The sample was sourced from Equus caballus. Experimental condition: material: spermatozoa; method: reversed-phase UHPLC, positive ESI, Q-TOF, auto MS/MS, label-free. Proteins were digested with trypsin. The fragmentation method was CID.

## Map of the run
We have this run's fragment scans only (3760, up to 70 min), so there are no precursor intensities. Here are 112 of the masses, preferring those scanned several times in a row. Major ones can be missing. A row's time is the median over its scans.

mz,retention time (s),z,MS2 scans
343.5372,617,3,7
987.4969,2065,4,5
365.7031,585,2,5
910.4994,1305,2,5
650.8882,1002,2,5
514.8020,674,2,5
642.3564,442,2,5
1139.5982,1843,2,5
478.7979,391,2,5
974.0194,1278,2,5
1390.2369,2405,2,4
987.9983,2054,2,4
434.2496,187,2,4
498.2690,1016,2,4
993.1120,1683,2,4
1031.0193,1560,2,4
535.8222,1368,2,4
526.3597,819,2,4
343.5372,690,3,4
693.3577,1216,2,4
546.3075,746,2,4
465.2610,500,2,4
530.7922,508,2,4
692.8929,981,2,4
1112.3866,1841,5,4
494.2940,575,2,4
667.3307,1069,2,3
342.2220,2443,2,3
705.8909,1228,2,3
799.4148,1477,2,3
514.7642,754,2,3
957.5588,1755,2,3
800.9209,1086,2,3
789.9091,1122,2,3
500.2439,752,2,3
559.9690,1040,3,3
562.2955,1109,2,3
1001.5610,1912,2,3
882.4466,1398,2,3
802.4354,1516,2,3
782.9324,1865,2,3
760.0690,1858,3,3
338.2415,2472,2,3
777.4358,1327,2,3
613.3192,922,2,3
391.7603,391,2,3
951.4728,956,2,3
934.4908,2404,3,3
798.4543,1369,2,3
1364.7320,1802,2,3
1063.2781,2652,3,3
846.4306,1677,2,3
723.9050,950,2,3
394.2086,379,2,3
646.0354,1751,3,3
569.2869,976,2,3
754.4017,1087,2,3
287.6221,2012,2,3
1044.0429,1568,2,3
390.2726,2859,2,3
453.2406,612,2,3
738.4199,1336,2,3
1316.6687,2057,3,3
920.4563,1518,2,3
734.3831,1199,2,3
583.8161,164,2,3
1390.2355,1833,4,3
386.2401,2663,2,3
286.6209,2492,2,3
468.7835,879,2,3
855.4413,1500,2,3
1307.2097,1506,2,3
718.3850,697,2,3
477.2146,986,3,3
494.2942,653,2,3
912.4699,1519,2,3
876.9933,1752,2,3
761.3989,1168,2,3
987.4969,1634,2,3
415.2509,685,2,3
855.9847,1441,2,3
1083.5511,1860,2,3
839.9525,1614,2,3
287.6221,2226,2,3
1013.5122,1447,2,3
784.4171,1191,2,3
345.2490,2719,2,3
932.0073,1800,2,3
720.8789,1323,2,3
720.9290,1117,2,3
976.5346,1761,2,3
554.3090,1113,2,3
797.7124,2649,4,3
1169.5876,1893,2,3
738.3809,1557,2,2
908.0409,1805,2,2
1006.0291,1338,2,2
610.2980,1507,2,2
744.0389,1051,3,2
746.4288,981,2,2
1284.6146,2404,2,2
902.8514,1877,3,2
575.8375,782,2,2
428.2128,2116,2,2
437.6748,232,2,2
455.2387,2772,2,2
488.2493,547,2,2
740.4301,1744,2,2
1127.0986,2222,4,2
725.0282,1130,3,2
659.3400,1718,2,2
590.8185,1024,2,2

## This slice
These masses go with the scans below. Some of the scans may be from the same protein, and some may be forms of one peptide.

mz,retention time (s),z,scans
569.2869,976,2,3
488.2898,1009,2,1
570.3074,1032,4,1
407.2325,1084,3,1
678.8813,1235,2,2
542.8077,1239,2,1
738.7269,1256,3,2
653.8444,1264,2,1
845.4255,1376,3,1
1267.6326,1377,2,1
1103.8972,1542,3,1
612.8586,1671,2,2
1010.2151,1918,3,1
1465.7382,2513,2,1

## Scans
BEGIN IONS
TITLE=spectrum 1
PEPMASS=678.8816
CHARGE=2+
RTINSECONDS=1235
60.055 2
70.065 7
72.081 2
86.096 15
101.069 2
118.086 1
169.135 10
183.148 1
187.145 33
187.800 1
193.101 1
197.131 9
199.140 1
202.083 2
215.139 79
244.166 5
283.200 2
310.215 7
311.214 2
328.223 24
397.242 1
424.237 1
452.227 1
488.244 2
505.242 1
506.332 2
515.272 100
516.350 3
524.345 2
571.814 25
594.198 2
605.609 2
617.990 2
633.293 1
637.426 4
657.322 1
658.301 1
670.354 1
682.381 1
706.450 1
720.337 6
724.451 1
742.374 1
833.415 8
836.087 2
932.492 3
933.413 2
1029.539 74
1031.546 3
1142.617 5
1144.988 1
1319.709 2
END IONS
Fragment ions:
- 244.166: y2
- 505.242: y4
- 633.293: y5
- 720.337: y6
- 833.415: y7
- 932.492: y8
- 1029.539: y9
- 515.272: y9++
- 1142.617: y10
- 571.814: y10++
- 215.139: b2
- 328.223: b3
- 524.345: b5
- 637.426: b6
- 724.451: b7
- 197.131: b2-H2O
- 310.215: b3-H2O
- 506.332: b5-H2O
- 706.450: b7-H2O
- 187.145: a2
- 397.242: int PVIS
- 70.065: imm(P)
- 72.081: imm(V)
- 86.096: imm(L/I)
Candidate: TIIPVISQC[Carbamidomethyl]TPK
Reliability: 99%

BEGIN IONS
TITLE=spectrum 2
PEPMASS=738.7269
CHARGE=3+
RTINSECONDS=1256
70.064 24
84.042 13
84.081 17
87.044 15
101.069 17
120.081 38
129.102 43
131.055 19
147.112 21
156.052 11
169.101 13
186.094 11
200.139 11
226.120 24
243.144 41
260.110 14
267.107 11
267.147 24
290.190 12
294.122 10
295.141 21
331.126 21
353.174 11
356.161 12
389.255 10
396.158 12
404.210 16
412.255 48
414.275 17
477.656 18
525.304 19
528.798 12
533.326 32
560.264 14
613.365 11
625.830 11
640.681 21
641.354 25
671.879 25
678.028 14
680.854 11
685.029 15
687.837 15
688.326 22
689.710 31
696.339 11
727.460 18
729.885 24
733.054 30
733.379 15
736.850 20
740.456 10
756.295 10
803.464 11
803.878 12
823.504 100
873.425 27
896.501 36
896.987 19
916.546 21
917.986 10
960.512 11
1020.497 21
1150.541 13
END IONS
Fragment ions:
- 147.112: y1
- 414.275: y4
- 613.365: y6
- 823.504: y8
- 412.255: y8++
- 533.326: y10++
- 896.501: y16++
- 960.512: y17++
- 640.681: y17+++
- 689.710: y18+++
- 295.141: b2
- 560.264: b4
- 873.425: b7
- 1020.497: b8
- 696.339: b11++
- 129.102: y1-H2O
- 525.304: y5-NH3
- 687.837: b11-NH3++
- 267.147: a2
- 733.054: parent-NH3+++
- 243.144: int NK
- 267.107: int HE
- 70.064: imm(P)
- 84.081: imm(K-NH3)
- 101.069: imm(Q)
- 120.081: imm(F)
Candidate: FFQHEALFENKPLAQGPLK
Reliability: 99%

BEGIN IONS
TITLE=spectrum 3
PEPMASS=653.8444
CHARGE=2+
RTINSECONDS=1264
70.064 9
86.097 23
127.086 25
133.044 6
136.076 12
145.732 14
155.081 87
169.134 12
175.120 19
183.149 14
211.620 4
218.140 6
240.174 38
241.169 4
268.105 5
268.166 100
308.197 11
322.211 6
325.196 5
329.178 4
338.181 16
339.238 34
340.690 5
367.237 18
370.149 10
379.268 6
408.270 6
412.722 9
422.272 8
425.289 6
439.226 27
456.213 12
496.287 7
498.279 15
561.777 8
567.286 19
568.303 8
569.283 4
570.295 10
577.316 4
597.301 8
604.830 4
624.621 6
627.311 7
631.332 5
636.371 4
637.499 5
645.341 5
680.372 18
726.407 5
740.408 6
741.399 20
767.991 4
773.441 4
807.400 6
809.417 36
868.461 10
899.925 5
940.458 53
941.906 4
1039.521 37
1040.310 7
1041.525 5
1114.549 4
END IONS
Fragment ions:
- 175.120: y1
- 338.181: y2
- 439.226: y3
- 567.286: y4
- 680.372: y5
- 340.690: y5++
- 809.417: y6
- 940.458: y7
- 1039.521: y8
- 155.081: b2
- 268.166: b3
- 367.237: b4
- 498.279: b5
- 627.311: b6
- 740.408: b7
- 868.461: b8
- 568.303: y9-NH3++
- 1114.549: b10-H2O
- 127.086: a2
- 240.174: a3
- 339.238: a4
- 645.341: parent-NH3++
- 570.295: int PIVME
- 70.064: imm(P)
- 86.097: imm(L/I)
- 136.076: imm(Y)
Candidate: GPIVMELQTYR
Reliability: 99%

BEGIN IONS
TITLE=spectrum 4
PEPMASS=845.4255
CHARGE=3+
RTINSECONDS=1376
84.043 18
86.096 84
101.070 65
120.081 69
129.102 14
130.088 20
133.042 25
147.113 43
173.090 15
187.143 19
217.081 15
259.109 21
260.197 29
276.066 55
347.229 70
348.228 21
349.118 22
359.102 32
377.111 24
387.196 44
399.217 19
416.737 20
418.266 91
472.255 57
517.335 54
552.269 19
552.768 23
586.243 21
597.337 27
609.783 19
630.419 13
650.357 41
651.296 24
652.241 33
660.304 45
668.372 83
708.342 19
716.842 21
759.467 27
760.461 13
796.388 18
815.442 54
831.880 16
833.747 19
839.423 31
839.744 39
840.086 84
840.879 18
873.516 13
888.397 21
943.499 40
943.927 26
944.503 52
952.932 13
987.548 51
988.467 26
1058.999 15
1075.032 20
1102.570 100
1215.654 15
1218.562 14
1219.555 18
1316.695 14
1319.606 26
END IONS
Fragment ions:
- 147.113: y1
- 260.197: y2
- 347.229: y3
- 418.266: y4
- 517.335: y5
- 630.419: y6
- 759.467: y7
- 873.516: y8
- 987.548: y9
- 1102.570: y10
- 1215.654: y11
- 1316.695: y12
- 796.388: y14++
- 387.196: b3
- 597.337: b5
- 668.372: b6
- 815.442: b7
- 943.499: b8
- 472.255: b8++
- 552.269: b9++
- 1218.562: b10
- 609.783: b10++
- 1319.606: b11
- 660.304: b11++
- 716.842: b12++
- 888.397: b15++
- 952.932: b16++
- 1058.999: b18++
- 129.102: y1-H2O
- 130.088: y1-NH3
- 650.357: b6-H2O
- 399.217: b7-H2O++
- 651.296: b11-H2O++
- 708.342: b12-NH3++
- 943.927: b16-H2O++
- 839.423: parent-H2O+++
- 839.744: parent-NH3+++
- 217.081: int DT
- 276.066: int C[Carbamidomethyl]D
- 359.102: int C[Carbamidomethyl]DT-H2O
- 377.111: int C[Carbamidomethyl]DT
- 84.043: imm(E-H2O)
- 86.096: imm(L/I)
- 101.070: imm(Q)
- 120.081: imm(F)
- 133.042: imm(C(cam))
- 552.768: b9++ isotope
- 1219.555: b10 isotope
Candidate: ETRPLAFQC[Carbamidomethyl]DTLDNNEIVASIK
Reliability: 99%

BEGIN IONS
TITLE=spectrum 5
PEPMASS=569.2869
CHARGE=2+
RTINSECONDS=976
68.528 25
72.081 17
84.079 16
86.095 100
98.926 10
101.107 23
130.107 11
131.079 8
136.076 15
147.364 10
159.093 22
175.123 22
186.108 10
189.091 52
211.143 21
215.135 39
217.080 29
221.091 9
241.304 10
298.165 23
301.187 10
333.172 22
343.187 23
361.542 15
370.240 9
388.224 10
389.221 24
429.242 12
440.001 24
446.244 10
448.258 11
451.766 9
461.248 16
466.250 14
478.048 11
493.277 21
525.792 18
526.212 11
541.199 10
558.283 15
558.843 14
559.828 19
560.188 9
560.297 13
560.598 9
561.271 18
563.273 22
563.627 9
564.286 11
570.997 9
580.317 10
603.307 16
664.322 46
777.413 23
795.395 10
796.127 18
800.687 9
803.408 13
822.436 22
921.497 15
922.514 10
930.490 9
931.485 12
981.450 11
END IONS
Fragment ions:
- 795.395: y6
- 981.450: y7
- 343.187: b2
- 803.408: b6
- 86.095: imm(L/I)
- 136.076: imm(Y)
- 159.093: imm(W)
Candidate: RWPISYC[Carbamidomethyl]R
Reliability: 90%

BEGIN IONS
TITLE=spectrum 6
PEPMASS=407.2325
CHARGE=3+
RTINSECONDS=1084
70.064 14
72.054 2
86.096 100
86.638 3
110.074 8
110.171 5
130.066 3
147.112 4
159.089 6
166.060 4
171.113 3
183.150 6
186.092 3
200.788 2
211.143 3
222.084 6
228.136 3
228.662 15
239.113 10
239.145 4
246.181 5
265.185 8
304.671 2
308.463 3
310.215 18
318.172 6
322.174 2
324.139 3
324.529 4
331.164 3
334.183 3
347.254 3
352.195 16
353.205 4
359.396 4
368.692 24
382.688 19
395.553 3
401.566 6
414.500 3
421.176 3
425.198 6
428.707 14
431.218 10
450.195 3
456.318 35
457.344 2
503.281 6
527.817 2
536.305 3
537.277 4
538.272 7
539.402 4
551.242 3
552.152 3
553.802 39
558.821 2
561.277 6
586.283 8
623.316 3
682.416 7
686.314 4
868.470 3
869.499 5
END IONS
Fragment ions:
- 147.112: y1
- 246.181: y2
- 456.318: y4
- 228.662: y4++
- 682.416: y6
- 503.281: y8++
- 553.802: y9++
- 352.195: b3
- 538.272: b4
- 318.172: b5++
- 382.688: b6++
- 431.218: b7++
- 334.183: b3-H2O
- 183.150: int PI-CO
- 211.143: int PI
- 239.113: int TH
- 536.305: int PEPIV
- 70.064: imm(P)
- 86.096: imm(L/I)
- 110.074: imm(H)
- 159.089: imm(W)
Candidate: ITHWPEPIVK
Reliability: 99%

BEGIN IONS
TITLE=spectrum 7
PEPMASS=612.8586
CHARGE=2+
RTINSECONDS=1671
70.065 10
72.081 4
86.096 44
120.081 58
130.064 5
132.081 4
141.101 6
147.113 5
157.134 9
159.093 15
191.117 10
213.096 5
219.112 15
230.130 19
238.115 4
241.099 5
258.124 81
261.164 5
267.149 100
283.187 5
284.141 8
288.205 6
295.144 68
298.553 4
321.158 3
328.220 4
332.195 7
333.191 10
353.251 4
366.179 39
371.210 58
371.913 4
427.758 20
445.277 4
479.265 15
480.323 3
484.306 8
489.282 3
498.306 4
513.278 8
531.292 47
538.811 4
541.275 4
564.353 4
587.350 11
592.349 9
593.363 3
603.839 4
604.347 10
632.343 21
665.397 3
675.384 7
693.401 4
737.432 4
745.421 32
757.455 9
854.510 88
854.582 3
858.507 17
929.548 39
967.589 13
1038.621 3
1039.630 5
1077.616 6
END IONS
Fragment ions:
- 147.113: y1
- 593.363: y5
- 737.432: y7
- 332.195: b3
- 632.343: b6
- 531.292: b10-NH3++
- 157.134: a2
- 604.347: parent-NH3++
- 72.081: imm(V)
- 86.096: imm(L/I)
- 120.081: imm(F)
Candidate: AIFRSGAVLYK
Reliability: 90%
Looks chimeric with: FFALLTPTWK, 2+, precursor 612.35. Ions: b2 295.144, y2 333.191, b3 366.179, b4 479.265, b5 592.349, y6 745.421, y7 858.507

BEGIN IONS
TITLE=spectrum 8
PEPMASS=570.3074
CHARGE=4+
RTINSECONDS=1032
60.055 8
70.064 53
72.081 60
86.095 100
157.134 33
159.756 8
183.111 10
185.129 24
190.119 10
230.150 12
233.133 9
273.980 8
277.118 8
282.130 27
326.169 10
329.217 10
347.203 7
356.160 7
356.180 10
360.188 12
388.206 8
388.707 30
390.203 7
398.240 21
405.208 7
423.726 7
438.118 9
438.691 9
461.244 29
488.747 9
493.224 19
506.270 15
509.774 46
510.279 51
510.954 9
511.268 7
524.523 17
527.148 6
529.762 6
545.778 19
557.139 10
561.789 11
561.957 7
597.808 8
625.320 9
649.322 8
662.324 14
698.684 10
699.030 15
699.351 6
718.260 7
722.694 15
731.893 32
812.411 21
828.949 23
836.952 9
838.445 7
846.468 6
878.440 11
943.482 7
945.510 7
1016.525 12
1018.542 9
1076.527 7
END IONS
Fragment ions:
- 390.203: y3
- 356.180: y6++
- 461.244: y8++
- 1018.542: y9
- 509.774: y9++
- 185.129: b2
- 423.726: b8++
- 157.134: a2
- 662.324: int PEQHAV
- 70.064: imm(P)
- 72.081: imm(V)
- 86.095: imm(L/I)
- 510.279: y9++ isotope
Candidate: IAPEQHAVLVSDPPLSPHTNR
Reliability: 90%

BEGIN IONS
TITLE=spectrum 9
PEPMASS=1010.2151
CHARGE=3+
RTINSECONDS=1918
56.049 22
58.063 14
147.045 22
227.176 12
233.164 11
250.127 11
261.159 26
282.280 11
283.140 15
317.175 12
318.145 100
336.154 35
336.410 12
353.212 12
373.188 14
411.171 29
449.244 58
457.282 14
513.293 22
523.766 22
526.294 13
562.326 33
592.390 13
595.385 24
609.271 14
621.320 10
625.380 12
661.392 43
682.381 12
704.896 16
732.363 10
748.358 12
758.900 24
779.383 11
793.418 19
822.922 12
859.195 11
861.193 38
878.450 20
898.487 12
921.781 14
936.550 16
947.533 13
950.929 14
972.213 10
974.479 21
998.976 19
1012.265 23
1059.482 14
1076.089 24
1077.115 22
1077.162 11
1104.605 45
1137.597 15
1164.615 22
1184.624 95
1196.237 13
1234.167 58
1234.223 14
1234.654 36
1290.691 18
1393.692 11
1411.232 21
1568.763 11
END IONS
Fragment ions:
- 682.381: y6
- 1076.089: y20++
- 1104.605: y21++
- 1184.624: y22++
- 1234.167: y23++
- 1290.691: y24++
- 336.154: b3
- 449.244: b4
- 562.326: b5
- 661.392: b6
- 878.450: b8
- 947.533: b18++
- 793.418: y7-H2O
- 318.145: b3-H2O
- 227.176: int IL
- 233.164: int FI-CO
- 261.159: int FI
Candidate: STFILVC[Carbamidomethyl]GPLALIQTAAHPNLETLGYTK
Reliability: 90%

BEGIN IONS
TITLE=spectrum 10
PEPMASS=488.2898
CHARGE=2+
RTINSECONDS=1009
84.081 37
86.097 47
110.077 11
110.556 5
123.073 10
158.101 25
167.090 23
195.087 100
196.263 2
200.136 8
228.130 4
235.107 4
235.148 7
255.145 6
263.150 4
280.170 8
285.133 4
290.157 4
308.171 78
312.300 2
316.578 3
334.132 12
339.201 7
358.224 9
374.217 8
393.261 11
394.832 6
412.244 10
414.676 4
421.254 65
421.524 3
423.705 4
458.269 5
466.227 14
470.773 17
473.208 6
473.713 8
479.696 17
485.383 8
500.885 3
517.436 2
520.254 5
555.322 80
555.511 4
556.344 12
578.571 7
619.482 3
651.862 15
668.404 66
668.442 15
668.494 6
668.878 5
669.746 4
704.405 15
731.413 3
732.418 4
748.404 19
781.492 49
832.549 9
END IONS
Fragment ions:
- 458.269: y4
- 555.322: y5
- 668.404: y6
- 781.492: y7
- 195.087: b2
- 308.171: b3
- 421.254: b4
- 704.405: b7
- 255.145: y2-NH3
- 290.157: b3-H2O
- 167.090: a2
- 393.261: a4
- 86.097: imm(L/I)
Candidate: GHLLPSVPR
Reliability: 99%

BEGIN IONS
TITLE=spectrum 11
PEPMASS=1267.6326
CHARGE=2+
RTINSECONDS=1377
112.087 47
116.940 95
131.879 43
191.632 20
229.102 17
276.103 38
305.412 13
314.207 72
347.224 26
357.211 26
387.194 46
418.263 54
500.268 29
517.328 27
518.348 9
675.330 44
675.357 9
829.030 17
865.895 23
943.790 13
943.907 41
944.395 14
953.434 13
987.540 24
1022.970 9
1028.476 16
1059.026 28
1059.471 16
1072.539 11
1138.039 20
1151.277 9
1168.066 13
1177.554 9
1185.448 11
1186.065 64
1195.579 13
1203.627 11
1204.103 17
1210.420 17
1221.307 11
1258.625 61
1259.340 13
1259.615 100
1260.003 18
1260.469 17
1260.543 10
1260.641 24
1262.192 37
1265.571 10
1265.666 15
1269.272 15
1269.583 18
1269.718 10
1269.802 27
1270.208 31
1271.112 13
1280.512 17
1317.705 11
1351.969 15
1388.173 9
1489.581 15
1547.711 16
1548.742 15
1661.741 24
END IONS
The same neutral mass as scan 4, in a different charge state and at about the same time. Recurring here: scan 4's b3, y3, y4, y5 and y9.
Fragment ions:
- 347.224: y3
- 418.263: y4
- 517.328: y5
- 987.540: y9
- 387.194: b3
- 1547.711: b13
- 1661.741: b14
- 1138.039: b20++
- 943.907: b16-H2O++
- 944.395: b16-NH3++
- 1186.065: b21-NH3++
- 1258.625: parent-H2O++
- 112.087: imm(R-NH3)
Candidate: ETRPLAFQC[Carbamidomethyl]DTLDNNEIVASIK
Reliability: 90%

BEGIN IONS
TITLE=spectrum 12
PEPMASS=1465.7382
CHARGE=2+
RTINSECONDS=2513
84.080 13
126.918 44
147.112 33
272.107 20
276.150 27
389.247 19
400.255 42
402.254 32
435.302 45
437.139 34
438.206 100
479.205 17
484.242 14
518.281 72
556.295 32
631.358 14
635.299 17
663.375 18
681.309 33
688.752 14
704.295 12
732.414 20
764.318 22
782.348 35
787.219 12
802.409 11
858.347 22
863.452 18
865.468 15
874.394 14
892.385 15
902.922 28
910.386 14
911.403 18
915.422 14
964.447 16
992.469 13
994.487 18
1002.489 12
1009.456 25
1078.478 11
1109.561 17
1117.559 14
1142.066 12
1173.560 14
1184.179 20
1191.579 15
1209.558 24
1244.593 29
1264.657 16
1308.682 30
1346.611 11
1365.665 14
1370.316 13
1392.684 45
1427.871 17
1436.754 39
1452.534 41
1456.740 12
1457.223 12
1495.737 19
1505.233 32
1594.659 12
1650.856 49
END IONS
Fragment ions:
- 147.112: y1
- 276.150: y2
- 389.247: y3
- 518.281: y4
- 631.358: y5
- 732.414: y6
- 863.452: y7
- 994.487: y8
- 1436.754: y12
- 1650.856: y14
- 782.348: b7
- 910.386: b8
- 1009.456: b9
- 1209.558: b11
- 764.318: b7-H2O
- 892.385: b8-H2O
- 1078.478: b10-H2O
- 1191.579: b11-H2O
- 1456.740: parent-H2O++
- 1457.223: parent-NH3++
- 84.080: imm(K-NH3)
Candidate: YLDMGTTQVSLATIESILMMTLELEK
Reliability: 99%

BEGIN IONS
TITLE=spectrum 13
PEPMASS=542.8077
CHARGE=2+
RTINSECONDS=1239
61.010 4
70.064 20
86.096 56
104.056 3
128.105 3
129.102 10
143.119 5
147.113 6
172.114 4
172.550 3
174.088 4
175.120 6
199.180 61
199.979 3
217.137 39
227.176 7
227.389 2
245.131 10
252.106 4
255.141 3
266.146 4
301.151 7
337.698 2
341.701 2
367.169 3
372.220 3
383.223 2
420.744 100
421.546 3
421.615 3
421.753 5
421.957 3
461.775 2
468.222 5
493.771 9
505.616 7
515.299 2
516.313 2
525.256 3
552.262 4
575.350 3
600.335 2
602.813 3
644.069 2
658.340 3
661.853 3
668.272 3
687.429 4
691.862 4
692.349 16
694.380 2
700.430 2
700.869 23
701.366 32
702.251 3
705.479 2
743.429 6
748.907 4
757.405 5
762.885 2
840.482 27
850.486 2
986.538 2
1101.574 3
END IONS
Fragment ions:
- 147.113: y1
- 743.429: y7
- 372.220: y7++
- 840.482: y8
- 420.744: y8++
- 245.131: b2
- 129.102: y1-H2O
- 217.137: a2
- 199.180: int LL-CO
- 227.176: int LL
- 70.064: imm(P)
- 86.096: imm(L/I)
Candidate: MIPPADSLLK
Reliability: 90%

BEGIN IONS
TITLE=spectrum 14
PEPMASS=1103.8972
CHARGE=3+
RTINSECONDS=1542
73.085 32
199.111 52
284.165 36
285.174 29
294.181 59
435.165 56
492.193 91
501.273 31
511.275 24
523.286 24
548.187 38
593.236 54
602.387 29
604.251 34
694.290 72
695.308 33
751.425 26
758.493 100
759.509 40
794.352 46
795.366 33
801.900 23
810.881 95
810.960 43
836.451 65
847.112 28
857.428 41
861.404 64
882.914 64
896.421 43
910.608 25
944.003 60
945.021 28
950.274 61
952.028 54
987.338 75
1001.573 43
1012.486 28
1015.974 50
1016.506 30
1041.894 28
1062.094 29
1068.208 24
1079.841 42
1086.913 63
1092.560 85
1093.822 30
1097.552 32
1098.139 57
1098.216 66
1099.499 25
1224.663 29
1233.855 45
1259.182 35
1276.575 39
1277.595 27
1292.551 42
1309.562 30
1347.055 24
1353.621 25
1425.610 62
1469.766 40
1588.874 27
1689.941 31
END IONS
Fragment ions:
- 492.193: y4
- 593.236: y5
- 694.290: y6
- 1309.562: y12
- 810.881: y15++
- 861.404: y16++
- 1276.575: y24++
- 602.387: b5
- 758.493: b6
- 751.425: b13++
- 1588.874: b14
- 1689.941: b15
- 1259.182: b23++
- 1292.551: y12-NH3
- 896.421: y17-NH3++
- 836.451: b15-H2O++
- 1098.216: parent-NH3+++
- 294.181: int PPV
Candidate: LVYLLRPPVESFSSTPTLQTTDAVTTDDDK
Reliability: 90%

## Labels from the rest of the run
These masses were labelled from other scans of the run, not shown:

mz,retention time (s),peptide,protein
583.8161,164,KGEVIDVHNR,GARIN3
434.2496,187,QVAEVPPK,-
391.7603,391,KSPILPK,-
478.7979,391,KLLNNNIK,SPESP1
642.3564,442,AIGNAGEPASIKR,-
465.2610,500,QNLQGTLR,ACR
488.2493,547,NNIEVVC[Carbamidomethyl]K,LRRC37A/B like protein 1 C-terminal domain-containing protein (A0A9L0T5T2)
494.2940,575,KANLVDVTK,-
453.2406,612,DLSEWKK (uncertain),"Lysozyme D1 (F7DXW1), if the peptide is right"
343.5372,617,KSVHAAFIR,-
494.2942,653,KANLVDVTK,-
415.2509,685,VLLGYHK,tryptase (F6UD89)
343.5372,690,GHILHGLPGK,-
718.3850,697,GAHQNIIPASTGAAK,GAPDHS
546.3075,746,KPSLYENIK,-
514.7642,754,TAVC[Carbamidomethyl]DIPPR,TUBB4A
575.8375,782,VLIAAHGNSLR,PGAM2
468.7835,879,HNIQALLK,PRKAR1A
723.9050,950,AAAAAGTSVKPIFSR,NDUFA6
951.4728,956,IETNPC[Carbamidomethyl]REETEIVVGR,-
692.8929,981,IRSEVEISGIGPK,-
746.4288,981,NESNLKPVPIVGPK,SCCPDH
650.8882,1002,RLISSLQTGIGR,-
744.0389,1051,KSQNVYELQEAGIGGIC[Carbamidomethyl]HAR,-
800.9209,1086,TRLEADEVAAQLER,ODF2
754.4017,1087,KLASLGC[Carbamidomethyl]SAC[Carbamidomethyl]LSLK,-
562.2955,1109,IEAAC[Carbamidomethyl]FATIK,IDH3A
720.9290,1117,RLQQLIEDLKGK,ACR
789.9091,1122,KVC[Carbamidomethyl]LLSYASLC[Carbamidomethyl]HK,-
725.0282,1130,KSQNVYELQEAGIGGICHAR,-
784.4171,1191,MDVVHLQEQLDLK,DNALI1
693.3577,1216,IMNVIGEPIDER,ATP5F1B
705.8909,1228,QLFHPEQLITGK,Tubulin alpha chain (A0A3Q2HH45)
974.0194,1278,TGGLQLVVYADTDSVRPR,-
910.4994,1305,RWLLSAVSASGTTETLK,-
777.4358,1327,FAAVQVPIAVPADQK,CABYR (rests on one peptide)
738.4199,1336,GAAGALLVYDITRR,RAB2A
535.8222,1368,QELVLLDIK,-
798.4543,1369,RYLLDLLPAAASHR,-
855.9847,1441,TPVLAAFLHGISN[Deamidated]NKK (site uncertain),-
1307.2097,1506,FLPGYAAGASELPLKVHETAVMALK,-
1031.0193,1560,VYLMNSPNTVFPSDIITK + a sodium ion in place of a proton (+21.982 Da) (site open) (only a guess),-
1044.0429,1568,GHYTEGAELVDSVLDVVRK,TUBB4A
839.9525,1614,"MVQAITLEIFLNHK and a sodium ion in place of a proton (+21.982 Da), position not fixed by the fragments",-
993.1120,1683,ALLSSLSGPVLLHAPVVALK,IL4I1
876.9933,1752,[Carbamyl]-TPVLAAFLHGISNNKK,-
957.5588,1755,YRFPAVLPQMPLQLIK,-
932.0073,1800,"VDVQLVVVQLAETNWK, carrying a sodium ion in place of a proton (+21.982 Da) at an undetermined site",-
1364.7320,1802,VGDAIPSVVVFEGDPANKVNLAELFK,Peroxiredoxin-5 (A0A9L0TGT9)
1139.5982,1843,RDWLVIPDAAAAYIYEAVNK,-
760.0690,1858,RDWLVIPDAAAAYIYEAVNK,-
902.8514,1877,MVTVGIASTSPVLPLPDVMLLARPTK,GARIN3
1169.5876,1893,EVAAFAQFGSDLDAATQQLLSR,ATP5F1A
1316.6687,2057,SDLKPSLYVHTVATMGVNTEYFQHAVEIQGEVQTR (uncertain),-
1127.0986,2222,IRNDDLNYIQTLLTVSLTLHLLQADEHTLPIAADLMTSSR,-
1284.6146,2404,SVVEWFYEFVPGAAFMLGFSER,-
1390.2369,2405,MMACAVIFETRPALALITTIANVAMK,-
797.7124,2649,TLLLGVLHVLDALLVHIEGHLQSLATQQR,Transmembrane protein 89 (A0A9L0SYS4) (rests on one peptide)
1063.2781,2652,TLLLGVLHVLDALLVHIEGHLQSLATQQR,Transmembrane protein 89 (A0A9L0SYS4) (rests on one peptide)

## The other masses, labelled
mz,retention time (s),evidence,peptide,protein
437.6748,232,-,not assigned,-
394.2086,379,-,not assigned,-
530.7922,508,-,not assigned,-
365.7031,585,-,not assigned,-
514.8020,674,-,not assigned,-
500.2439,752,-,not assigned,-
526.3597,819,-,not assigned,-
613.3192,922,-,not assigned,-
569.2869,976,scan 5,RWPISYC[Carbamidomethyl]R,SCCPDH
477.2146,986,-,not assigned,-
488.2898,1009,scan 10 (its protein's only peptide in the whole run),GHLLPSVPR,CFAP126 (rests on one peptide)
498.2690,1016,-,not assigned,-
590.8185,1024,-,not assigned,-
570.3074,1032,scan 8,IAPEQHAVLVSDPPLSPHTNR,ACTL7A
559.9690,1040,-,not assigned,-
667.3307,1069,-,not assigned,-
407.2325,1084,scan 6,ITHWPEPIVK,PEBP4
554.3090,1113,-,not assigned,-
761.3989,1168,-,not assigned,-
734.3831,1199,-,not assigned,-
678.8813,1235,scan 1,TIIPVISQC[Carbamidomethyl]TPK,MDH2
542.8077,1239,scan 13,MIPPADSLLK,DNALI1
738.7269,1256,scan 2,FFQHEALFENKPLAQGPLK,NT5C1B
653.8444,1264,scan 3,GPIVMELQTYR,PDHA2
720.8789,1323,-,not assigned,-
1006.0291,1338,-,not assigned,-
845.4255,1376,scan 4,ETRPLAFQC[Carbamidomethyl]DTLDNNEIVASIK,SPACA1
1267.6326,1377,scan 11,ETRPLAFQC[Carbamidomethyl]DTLDNNEIVASIK,SPACA1
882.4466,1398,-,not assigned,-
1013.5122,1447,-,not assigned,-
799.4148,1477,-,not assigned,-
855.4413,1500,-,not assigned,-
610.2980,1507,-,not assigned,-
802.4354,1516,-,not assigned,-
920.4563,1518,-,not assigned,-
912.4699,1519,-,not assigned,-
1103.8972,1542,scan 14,LVYLLRPPVESFSSTPTLQTTDAVTTDDDK,GARIN3
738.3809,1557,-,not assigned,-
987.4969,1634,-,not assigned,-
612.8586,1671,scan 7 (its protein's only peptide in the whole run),AIFRSGAVLYK,SQLE (rests on one peptide)
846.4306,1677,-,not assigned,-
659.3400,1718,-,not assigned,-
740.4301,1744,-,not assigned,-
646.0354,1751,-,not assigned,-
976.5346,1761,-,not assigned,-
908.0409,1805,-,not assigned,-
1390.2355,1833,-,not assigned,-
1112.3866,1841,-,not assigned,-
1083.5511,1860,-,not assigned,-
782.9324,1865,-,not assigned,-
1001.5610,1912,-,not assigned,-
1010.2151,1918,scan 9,STFILVC[Carbamidomethyl]GPLALIQTAAHPNLETLGYTK,CYB5R2
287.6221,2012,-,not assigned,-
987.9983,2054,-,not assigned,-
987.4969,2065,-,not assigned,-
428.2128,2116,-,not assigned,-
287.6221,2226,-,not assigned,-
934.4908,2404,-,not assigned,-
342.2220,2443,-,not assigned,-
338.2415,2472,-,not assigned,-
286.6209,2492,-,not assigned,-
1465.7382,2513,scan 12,YLDMGTTQVSLATIESILMMTLELEK,LRRC37A/B like protein 1 C-terminal domain-containing protein (A0A9L0T5T2)
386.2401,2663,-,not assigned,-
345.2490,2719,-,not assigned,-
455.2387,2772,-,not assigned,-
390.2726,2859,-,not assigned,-